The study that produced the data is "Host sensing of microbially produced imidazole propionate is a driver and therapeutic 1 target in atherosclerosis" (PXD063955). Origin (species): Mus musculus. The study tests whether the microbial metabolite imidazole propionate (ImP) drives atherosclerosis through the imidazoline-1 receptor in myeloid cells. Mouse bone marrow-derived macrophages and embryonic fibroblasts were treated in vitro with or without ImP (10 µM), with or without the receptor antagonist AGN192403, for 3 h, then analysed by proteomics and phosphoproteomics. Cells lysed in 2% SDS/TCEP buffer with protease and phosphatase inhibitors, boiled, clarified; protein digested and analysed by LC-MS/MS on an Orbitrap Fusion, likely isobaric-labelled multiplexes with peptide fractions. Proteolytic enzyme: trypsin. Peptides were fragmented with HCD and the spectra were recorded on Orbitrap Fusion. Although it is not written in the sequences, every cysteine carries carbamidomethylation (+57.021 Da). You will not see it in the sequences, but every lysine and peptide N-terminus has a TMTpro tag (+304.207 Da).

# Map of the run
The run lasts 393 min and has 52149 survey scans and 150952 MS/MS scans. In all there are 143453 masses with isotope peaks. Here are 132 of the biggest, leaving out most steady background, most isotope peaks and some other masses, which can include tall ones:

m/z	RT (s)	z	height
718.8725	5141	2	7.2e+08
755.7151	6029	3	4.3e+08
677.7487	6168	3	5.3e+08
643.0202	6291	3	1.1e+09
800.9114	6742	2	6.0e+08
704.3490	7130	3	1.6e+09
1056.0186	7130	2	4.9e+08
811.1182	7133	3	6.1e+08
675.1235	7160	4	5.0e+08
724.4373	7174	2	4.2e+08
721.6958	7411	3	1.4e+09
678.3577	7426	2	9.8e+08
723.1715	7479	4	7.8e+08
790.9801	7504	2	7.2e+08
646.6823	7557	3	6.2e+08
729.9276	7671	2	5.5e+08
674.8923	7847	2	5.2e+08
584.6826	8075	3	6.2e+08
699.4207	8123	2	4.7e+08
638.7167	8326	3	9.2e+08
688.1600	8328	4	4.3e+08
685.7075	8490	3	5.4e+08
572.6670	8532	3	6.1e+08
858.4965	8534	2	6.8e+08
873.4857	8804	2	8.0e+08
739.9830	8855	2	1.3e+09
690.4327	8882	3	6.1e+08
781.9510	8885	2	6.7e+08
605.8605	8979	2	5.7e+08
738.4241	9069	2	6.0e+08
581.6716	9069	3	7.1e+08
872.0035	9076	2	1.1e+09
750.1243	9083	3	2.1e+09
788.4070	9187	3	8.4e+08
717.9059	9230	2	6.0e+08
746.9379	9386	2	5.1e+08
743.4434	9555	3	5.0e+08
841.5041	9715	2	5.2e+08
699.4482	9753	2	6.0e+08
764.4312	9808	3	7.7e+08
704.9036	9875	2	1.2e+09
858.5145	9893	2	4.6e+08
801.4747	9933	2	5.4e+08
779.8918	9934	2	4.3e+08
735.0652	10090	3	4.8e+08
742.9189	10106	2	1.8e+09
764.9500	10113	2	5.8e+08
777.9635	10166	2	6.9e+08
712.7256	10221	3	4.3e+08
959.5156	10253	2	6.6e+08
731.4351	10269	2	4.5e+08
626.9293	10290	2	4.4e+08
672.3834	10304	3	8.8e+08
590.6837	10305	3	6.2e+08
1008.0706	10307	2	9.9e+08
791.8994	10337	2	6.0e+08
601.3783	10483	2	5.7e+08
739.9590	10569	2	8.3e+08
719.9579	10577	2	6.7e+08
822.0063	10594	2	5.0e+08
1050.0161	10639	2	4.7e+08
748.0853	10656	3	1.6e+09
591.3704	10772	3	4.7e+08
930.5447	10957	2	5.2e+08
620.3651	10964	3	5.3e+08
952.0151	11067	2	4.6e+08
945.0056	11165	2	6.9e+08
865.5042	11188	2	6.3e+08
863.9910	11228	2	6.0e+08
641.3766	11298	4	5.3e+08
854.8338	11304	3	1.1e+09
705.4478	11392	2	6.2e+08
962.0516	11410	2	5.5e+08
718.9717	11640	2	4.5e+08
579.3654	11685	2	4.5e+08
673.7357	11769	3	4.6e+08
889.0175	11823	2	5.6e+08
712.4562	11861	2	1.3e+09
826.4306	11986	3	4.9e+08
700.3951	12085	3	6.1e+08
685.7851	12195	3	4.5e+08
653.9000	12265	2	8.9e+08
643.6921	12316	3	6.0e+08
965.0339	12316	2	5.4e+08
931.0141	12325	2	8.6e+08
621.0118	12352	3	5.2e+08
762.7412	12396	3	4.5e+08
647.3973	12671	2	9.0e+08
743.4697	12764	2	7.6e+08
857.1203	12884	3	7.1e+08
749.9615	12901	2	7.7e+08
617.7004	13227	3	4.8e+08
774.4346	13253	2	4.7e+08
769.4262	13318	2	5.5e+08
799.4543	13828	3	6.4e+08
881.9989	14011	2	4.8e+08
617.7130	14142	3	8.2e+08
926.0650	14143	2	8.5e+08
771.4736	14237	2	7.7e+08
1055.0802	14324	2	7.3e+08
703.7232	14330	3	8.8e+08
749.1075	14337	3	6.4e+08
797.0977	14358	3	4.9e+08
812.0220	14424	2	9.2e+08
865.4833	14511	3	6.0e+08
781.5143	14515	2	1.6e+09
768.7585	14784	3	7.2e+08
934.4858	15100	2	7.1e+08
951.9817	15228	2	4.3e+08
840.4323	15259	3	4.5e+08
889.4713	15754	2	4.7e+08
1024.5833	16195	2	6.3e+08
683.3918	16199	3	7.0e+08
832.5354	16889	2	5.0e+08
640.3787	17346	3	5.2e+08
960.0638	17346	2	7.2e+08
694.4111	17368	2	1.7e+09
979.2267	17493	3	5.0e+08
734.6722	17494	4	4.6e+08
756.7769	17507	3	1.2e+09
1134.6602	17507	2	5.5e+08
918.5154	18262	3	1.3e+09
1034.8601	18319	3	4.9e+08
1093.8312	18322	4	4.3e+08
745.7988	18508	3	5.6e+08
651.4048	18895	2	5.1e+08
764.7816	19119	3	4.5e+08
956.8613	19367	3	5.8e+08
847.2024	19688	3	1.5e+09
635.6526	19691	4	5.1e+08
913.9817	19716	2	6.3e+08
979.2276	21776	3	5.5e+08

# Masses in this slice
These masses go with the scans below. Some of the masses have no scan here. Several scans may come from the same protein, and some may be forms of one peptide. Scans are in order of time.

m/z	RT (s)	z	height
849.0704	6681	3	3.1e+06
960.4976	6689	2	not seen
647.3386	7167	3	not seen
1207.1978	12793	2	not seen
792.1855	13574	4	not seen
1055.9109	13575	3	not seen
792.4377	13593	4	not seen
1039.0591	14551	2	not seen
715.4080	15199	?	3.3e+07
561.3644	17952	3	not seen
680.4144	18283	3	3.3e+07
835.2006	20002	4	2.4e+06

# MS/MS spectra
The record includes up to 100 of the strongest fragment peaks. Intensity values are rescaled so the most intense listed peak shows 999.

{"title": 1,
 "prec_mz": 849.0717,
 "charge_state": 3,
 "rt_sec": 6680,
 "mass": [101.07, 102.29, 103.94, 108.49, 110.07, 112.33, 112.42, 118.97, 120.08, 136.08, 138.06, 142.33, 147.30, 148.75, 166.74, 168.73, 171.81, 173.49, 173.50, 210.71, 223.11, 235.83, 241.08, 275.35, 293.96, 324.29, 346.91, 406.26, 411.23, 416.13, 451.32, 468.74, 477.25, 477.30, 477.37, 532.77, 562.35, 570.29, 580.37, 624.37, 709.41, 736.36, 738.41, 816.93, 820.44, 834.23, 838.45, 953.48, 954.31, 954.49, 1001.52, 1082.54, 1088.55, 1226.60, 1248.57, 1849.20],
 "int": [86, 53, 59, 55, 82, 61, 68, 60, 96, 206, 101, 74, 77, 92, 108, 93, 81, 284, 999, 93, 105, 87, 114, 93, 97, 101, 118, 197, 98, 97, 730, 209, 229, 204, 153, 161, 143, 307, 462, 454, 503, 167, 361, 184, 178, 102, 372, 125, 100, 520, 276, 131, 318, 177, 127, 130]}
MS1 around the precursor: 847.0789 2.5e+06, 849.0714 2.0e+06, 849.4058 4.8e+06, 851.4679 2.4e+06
Peaks accounted for:
451.32	y1 +K
580.37	y2 +E
709.41	y3 +E
838.45	y4 +E
1001.52	y5 +Y
1088.55	y6 +S
1248.57	y7 +C
406.26	b1 +T
477.30	b2 +A
624.37	b3 +F
738.41	b4 +N
954.49	b6 +TD
1082.54	b7 +Q
1226.60	b9 +GS
562.35	y2-H2O
820.44	y4-H2O
101.07	Q immonium
120.08	F immonium
136.08	Y immonium
Proposed peptides:
* TAFNTDQGSACSYEEEK [99%]
Source protein: Isoform 2 of Leukocyte surface antigen CD47 (Cd47, Q61735-2) (or a close relative)

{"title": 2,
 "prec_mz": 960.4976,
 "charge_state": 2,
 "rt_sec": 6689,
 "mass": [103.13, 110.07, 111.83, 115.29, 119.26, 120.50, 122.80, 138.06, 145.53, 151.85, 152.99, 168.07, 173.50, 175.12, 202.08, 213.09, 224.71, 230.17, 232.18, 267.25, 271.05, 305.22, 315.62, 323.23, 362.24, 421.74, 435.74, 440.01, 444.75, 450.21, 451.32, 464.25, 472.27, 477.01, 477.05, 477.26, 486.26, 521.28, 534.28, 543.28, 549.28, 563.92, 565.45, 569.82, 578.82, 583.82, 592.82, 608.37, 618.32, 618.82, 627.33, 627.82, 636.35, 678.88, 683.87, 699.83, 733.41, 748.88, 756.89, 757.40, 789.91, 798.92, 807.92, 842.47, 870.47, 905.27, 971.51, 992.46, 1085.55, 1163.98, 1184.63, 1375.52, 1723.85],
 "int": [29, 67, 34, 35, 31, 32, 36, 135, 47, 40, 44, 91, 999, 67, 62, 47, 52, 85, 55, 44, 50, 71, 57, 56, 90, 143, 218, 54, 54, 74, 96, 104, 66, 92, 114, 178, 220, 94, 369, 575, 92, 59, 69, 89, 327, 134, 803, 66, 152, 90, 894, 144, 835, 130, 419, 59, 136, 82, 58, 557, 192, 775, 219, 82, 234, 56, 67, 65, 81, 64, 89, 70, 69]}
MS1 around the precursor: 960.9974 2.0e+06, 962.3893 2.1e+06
Peaks accounted for:
636.35	b3 +TTE
733.41	b4 +P
870.47	b5 +H
971.51	b6 +T
1085.55	b7 +N
543.28	b7(2+)
1184.63	b8 +V
592.82	b8(2+)
757.40	b11(2+) +SIE
807.92	b12(2+) +T
534.28	b7-H2O(2+)
583.82	b8-H2O(2+)
627.33	b9-H2O(2+)
627.82	b9-NH3(2+)
683.87	b10-H2O(2+)
748.88	b11-NH3(2+)
798.92	b12-H2O(2+)
608.37	a3
842.47	a5
450.21	internal-PHTN
549.28	internal-PHTNV
110.07	H immonium
305.22	whole tag
Proposed peptides:
* TTEPHTNVSIETISS [98%]
Source protein: GA-binding protein subunit beta-2 (Gabpb2, P81069)

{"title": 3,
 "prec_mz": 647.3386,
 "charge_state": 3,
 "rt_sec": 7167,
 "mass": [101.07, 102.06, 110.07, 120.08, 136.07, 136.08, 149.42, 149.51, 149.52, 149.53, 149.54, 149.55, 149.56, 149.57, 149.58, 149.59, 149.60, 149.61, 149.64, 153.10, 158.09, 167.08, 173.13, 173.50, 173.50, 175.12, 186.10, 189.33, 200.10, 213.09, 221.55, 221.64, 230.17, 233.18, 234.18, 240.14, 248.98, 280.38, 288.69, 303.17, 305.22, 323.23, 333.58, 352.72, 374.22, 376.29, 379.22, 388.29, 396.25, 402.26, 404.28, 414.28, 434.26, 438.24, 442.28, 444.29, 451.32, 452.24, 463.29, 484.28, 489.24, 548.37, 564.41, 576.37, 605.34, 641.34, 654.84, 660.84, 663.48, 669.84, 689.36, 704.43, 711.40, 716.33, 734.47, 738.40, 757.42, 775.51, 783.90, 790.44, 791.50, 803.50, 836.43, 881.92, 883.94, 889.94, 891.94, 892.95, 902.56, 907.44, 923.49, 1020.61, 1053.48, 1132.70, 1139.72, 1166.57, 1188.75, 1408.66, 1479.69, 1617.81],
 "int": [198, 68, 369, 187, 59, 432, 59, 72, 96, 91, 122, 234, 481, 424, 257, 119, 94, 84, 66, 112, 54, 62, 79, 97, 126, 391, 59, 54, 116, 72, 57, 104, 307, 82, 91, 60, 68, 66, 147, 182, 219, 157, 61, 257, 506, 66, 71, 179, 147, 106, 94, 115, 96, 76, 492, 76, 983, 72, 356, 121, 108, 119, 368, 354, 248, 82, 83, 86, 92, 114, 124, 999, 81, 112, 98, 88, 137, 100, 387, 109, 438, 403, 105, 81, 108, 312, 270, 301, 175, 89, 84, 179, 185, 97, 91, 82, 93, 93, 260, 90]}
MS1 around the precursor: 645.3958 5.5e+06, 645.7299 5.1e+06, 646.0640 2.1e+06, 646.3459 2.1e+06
Peaks accounted for:
175.12	y1 +R
303.17	y2 +Q
374.22	y3 +A
489.24	y4 +D
689.36	y6 +SL
836.43	y7 +F
1053.48	y9 +GC
1166.57	y10 +L
1479.69	y13 +PSE
669.84	b9(2+)
783.90	b11(2+) +LD
158.09	y1-NH3
757.42	b4-NH3
379.22	b4-NH3(2+)
660.84	b9-H2O(2+)
641.34	precursor-H2O(3+)
101.07	Q immonium
102.06	E immonium
120.08	F immonium
305.22	whole tag
Proposed peptides:
* RPSELGCFSLDAQR [99%]
Source protein: Decapping and exoribonuclease protein (Dxo, O70348)

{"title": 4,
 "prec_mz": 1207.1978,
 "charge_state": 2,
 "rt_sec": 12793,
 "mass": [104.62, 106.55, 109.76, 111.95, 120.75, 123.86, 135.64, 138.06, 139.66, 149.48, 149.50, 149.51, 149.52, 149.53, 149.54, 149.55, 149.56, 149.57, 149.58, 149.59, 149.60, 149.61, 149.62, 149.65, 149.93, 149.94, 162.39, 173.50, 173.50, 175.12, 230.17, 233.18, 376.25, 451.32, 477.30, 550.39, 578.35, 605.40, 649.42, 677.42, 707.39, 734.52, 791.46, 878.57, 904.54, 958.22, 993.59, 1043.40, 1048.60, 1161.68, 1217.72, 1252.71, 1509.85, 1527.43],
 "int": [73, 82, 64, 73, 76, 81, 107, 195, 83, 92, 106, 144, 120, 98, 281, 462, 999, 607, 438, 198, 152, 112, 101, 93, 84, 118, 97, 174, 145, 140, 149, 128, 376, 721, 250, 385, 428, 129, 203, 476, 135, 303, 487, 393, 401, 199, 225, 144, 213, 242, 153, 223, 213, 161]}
Peaks accounted for:
451.32	y1 +K
550.39	y2 +V
734.52	y4 +AL
878.57	y6 +GS
993.59	y7 +D
1252.71	y10 +STA
1509.85	y13 +GSI
376.25	b1 +A
477.30	b2 +T
578.35	b3 +T
677.42	b4 +V
791.46	b5 +N
904.54	b6 +I
1048.60	b8 +GS
1161.68	b9 +I
649.42	a4
Proposed peptides:
* ATTVNIGSISTADGSALVK [99%]
Source protein: Exosome complex component RRP43 (Exosc8, Q9D753)

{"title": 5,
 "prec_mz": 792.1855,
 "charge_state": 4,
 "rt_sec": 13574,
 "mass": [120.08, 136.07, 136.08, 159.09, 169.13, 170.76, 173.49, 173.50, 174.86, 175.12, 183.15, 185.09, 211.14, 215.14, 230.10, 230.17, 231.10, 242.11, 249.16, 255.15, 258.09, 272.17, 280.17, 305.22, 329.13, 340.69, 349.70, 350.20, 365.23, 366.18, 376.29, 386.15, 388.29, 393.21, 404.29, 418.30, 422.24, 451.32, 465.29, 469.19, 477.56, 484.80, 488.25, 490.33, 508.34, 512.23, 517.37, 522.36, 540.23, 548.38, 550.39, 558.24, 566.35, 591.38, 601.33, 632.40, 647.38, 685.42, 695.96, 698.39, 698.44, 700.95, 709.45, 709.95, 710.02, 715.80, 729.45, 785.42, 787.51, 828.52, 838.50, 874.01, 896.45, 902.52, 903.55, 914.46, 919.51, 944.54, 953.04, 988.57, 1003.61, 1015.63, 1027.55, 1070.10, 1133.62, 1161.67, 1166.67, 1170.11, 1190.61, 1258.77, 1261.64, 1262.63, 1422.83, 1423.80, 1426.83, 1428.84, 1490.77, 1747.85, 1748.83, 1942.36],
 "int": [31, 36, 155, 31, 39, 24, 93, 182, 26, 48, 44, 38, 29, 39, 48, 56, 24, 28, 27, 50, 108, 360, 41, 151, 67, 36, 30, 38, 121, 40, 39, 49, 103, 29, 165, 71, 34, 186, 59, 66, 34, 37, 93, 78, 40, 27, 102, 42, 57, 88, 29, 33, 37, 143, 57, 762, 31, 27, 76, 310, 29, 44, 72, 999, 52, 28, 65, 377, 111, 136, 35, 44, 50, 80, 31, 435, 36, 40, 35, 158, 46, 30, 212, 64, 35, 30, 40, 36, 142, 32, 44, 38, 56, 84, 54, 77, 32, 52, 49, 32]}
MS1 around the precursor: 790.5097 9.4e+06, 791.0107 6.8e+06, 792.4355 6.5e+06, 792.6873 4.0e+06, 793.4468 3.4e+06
Peaks accounted for:
175.12	y1 +R
272.17	y2 +P
488.25	y4 +SE
601.33	y5 +L
698.39	y6 +P
349.70	y6(2+)
785.42	y7 +S
393.21	y7(2+)
914.46	y8 +E
1027.55	y9 +L
1190.61	y10 +Y
1261.64	y11 +A
1490.77	y14 +AGT
1747.85	y16 +PC
404.29	b1 +V
517.37	b2 +I
632.40	b3 +D
729.45	b4 +P
828.52	b5 +V
709.95	b8(2+) +TGK
838.50	b10(2+) +PC
874.01	b11(2+) +A
902.52	b12(2+) +G
953.04	b13(2+) +T
988.57	b14(2+) +A
1070.10	b15(2+) +Y
255.15	y2-NH3
340.69	y6-H2O(2+)
896.45	y8-H2O
700.95	b8-H2O(2+)
944.54	b13-NH3(2+)
376.29	a1
183.15	internal-PL-CO
185.09	internal-SP
211.14	internal-PL
230.10	internal-PC-CO
258.09	internal-PC
329.13	internal-PCA
386.15	internal-PCAG
490.33	internal-GK
558.24	internal-PCAGTA
591.38	internal-TGK
787.51	internal-PVTGK
136.08	Y immonium
305.22	whole tag
Proposed peptides:
* VIDPVTGKPCAGTAYLESPLSEPR [99%]
Source protein: Small ribosomal subunit protein uS17m (Mrps17, Q9CQE3)

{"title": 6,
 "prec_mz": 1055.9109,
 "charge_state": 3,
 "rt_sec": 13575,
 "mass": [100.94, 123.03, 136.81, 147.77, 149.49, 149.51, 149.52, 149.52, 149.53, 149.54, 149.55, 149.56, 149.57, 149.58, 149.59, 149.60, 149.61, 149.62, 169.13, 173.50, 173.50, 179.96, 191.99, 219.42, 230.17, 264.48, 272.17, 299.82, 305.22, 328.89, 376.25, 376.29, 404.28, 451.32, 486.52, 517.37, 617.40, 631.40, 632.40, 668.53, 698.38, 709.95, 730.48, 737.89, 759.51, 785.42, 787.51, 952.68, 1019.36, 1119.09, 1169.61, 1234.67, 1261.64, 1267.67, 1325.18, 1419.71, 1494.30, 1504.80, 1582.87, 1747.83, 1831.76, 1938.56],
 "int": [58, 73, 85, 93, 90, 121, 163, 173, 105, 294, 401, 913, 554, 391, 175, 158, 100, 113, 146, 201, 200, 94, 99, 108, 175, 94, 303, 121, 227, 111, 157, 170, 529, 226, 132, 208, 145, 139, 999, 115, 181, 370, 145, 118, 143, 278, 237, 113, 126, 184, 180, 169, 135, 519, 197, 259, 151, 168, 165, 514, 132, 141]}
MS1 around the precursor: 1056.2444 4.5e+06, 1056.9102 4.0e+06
The same neutral mass as scan 5, in a different charge state and at about the same time. Recurring here: that scan's b2, b3, b8(2+), y2, y6, y7, y11 and y16.
Peaks accounted for:
272.17	y2 +PR
698.38	y6
785.42	y7 +S
1261.64	y11
1419.71	y13 +GT
1747.83	y16 +PCA
1119.09	y18(2+) +GK
1169.61	y19(2+) +T
1267.67	y21(2+) +PV
1325.18	y22(2+) +D
404.28	b1 +V
517.37	b2 +I
632.40	b3 +D
709.95	b8(2+)
1234.67	b18(2+)
376.29	a1
787.51	internal-PVTGK
305.22	whole tag
Proposed peptides:
* VIDPVTGKPCAGTAYLESPLSEPR [90%]
Source protein: Small ribosomal subunit protein uS17m (Mrps17, Q9CQE3)

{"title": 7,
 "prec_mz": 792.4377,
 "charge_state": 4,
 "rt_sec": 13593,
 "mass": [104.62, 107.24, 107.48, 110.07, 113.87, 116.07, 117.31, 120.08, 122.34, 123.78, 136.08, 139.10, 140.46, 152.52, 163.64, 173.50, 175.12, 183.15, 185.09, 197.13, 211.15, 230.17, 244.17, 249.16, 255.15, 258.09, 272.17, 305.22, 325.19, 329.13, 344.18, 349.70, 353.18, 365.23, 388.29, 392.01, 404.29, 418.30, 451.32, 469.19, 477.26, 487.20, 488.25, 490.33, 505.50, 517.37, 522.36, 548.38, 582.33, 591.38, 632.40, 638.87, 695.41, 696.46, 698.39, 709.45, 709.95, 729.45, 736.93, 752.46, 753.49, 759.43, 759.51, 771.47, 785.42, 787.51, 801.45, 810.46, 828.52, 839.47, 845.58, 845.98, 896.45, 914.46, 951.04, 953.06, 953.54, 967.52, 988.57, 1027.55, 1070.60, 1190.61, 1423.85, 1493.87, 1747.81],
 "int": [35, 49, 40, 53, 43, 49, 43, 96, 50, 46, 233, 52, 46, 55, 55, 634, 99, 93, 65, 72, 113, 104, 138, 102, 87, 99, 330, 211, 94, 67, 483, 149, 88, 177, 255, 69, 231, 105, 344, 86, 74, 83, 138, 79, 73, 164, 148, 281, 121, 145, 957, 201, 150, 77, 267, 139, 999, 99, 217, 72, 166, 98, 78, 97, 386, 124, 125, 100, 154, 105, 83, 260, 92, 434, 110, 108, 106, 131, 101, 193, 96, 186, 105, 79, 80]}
Peaks accounted for:
175.12	y1 +R
272.17	y2 +P
488.25	y4 +SE
698.39	y6 +PL
349.70	y6(2+)
785.42	y7 +S
914.46	y8 +E
1027.55	y9 +L
1190.61	y10 +Y
404.29	b1 +V
517.37	b2 +I
632.40	b3 +D
729.45	b4 +P
828.52	b5 +V
709.95	b8(2+) +TGK
953.06	b13(2+)
988.57	b14(2+) +A
255.15	y2-NH3
896.45	y8-H2O
183.15	internal-PL-CO
185.09	internal-SP
197.13	internal-PV
211.15	internal-PL
258.09	internal-PC
329.13	internal-PCA
487.20	internal-PCAGT
490.33	internal-GK
591.38	internal-TGK
787.51	internal-PVTGK
136.08	Y immonium
305.22	whole tag
Proposed peptides:
* VIDPVTGKPCAGTAYLESPLSEPR at M+1 [99%]
Source protein: Small ribosomal subunit protein uS17m (Mrps17, Q9CQE3)

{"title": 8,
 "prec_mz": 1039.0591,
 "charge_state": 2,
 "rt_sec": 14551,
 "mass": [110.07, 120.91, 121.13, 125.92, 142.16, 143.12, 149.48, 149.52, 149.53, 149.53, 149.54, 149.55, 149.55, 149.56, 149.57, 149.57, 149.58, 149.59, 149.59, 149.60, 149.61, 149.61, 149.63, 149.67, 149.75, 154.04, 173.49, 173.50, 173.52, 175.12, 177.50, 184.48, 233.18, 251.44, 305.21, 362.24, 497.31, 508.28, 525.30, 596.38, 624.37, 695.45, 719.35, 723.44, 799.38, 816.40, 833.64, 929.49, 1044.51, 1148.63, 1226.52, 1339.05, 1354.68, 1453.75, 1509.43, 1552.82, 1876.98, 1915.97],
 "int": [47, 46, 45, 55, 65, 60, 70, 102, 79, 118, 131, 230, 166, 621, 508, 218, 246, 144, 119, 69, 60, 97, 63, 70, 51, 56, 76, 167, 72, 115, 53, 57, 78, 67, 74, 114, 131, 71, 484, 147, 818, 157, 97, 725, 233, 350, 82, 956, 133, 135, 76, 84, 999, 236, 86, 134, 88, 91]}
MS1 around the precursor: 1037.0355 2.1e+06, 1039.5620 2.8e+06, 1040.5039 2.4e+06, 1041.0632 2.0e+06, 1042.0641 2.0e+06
Peaks accounted for:
175.12	y1 +R
719.35	y6
816.40	y7 +P
929.49	y8 +L
1044.51	y9 +D
1354.68	y12 +PNV
1453.75	y13 +V
1552.82	y14 +V
362.24	b1 +G
525.30	b2 +Y
624.37	b3 +V
723.44	b4 +V
1148.63	b8
799.38	y7-NH3
497.31	a2
596.38	a3
695.45	a4
305.21	whole tag
Proposed peptides:
* GYVVPNVDLPPLCSSR [99%]
Source protein: Exosome complex component RRP43 (Exosc8, Q9D753)

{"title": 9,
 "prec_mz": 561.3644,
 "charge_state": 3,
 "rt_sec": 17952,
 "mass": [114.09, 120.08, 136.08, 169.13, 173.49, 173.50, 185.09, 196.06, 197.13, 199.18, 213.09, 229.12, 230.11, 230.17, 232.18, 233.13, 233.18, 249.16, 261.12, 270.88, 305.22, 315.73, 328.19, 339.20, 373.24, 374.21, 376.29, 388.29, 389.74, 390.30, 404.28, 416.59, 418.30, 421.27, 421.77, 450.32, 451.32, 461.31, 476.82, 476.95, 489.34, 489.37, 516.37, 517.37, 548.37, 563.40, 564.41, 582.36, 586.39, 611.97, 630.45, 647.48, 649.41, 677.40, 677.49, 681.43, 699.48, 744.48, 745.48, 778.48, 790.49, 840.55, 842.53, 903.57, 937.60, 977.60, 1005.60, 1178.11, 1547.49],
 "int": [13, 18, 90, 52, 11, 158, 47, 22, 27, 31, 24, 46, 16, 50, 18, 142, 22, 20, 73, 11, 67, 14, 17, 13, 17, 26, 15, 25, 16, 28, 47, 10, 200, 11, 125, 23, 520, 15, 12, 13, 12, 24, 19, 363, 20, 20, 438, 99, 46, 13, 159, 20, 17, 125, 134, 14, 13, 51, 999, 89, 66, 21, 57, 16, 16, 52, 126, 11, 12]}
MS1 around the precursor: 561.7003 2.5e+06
Peaks accounted for:
451.32	y1 +K
564.41	y2 +L
677.49	y3 +L
840.55	y4 +Y
937.60	y5 +P
418.30	b1 +L
517.37	b2 +V
630.45	b3 +L
745.48	b4 +D
842.53	b5 +P
1005.60	b6 +Y
390.30	a1
489.37	a2
977.60	a6
185.09	internal-DP-CO
213.09	internal-DP
229.12	internal-LD
233.13	internal-PY-CO
261.12	internal-PY
328.19	internal-VLD
374.21	internal-PYL
136.08	Y immonium
305.22	whole tag
Proposed peptides:
* LVLDPYLLK [99%]
Source protein: Small ribosomal subunit protein uS17m (Mrps17, Q9CQE3)

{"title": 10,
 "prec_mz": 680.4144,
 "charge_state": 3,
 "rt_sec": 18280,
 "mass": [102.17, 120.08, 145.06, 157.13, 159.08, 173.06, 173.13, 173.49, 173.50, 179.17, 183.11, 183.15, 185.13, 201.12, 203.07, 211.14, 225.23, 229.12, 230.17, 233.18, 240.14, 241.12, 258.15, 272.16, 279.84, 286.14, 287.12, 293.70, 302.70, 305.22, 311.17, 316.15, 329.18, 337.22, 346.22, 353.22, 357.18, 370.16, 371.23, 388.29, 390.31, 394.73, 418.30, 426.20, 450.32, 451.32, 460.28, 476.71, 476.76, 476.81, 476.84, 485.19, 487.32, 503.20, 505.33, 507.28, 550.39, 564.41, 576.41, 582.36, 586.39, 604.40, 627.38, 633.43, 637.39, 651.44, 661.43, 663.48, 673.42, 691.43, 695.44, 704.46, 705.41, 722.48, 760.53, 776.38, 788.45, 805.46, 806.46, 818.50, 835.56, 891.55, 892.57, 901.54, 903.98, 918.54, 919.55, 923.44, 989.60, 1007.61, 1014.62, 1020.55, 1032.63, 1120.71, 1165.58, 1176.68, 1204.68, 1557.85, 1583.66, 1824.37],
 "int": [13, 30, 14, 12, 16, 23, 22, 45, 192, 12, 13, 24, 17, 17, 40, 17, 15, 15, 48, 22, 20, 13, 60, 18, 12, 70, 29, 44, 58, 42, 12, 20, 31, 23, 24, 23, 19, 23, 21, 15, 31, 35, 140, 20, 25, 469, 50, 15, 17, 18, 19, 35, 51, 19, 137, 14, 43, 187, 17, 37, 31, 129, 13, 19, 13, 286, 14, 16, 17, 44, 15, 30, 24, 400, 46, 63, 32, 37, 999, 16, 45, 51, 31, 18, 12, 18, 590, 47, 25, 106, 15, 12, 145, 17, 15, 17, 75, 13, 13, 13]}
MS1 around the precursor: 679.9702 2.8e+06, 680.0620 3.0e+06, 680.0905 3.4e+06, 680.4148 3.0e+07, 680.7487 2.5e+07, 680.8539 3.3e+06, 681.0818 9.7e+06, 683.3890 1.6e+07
Peaks accounted for:
451.32	y1 +K
564.41	y2 +L
651.44	y3 +S
722.48	y4 +A
835.56	y5 +I
1007.61	y7 +N[+0.9840]G
418.30	b1 +I
505.33	b2 +S
604.40	b3 +V
691.43	b4 +S
806.46	b5 +D
919.55	b6 +L
1032.63	b7 +I
1204.68	b9 +N[+0.9840]G
633.43	y3-H2O
704.46	y4-H2O
989.60	y7-H2O
487.32	b2-H2O
586.39	b3-H2O
673.42	b4-H2O
788.45	b5-H2O
1014.62	b7-H2O
390.31	a1
576.41	a3
891.55	a6
1176.68	a9
145.06	internal-N[+0.9840]G-CO
157.13	internal-IA-CO
159.08	internal-AS
173.06	internal-N[+0.9840]G
173.13	internal-SL-CO
183.11	internal-SL-H2O
185.13	internal-IA
201.12	internal-SL
203.07	internal-SD
229.12	internal-DL
272.16	internal-IAS
286.14	internal-IN[+0.9840]G
316.15	internal-SDL
329.18	internal-GIAS
357.18	internal-N[+0.9840]GIA
305.22	whole tag
Proposed peptides:
* ISVSDLIN[+0.9840]GIASLK [98%]
Source protein: Isoform 2 of Leukocyte surface antigen CD47 (Cd47, Q61735-2) (or a close relative)

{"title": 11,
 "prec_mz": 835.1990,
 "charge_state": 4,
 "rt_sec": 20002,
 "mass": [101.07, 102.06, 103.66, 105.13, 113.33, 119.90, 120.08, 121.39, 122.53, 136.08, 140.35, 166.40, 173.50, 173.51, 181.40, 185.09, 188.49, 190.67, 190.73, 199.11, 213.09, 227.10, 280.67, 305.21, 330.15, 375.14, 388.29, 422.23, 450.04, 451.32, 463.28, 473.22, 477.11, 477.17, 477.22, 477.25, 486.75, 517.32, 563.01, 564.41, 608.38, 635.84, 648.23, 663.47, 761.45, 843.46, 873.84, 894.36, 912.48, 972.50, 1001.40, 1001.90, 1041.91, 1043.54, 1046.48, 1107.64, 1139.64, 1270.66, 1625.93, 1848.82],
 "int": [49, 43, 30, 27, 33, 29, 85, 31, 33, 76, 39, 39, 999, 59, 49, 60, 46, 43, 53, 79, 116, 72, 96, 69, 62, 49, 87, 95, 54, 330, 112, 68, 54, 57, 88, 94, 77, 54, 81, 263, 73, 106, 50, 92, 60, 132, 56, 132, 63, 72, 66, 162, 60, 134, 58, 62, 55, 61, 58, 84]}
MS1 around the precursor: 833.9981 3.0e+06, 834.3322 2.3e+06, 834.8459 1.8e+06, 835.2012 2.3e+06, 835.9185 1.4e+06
Peaks accounted for:
451.32	y1 +K
564.41	y2 +I
663.47	y3 +V
1107.64	y7
463.28	b2 +TG
843.46	b6
972.50	b7 +E
1043.54	b8 +A
1270.66	b10 +QV
101.07	Q immonium
102.06	E immonium
120.08	F immonium
305.21	whole tag
Proposed peptides:
* TGPPGEEAQVTSQFIADVVDNSQVIK [90%]
Source protein: Exosome complex component RRP43 (Exosc8, Q9D753)

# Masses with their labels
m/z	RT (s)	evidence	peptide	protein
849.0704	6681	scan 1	TAFNTDQGSACSYEEEK	Cd47 (or a close relative)
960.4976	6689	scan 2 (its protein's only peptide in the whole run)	TTEPHTNVSIETISS	Gabpb2 (rests on one peptide)
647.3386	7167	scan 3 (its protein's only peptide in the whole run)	RPSELGCFSLDAQR	Dxo (rests on one peptide)
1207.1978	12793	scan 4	ATTVNIGSISTADGSALVK	Exosc8
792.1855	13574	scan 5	VIDPVTGKPCAGTAYLESPLSEPR	Mrps17
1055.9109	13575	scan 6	VIDPVTGKPCAGTAYLESPLSEPR	Mrps17
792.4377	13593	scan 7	VIDPVTGKPCAGTAYLESPLSEPR at M+1	Mrps17
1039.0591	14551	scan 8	GYVVPNVDLPPLCSSR	Exosc8
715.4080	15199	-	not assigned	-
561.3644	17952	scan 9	LVLDPYLLK	Mrps17
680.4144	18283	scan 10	ISVSDLIN[+0.9840]GIASLK	Cd47 (or a close relative)
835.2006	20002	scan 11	TGPPGEEAQVTSQFIADVVDNSQVIK	Exosc8

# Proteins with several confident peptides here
- Scans 1 and 10: 2 peptides of Isoform 2 of Leukocyte surface antigen CD47 (Cd47, Q61735-2). These scans cover residues 86-99 and 131-147 of its 324 residues. Each could also come from a close relative.
- Scans 4, 8 and 11: 3 peptides of Exosome complex component RRP43 (Exosc8, Q9D753). These scans cover residues 34-52, 77-92 and 95-120 of its 276 residues.
- Scans 5, 6, 7 and 9: 2 peptides of Small ribosomal subunit protein uS17m (Mrps17, Q9CQE3). These scans cover residues 33-41 and 91-114 of its 120 residues.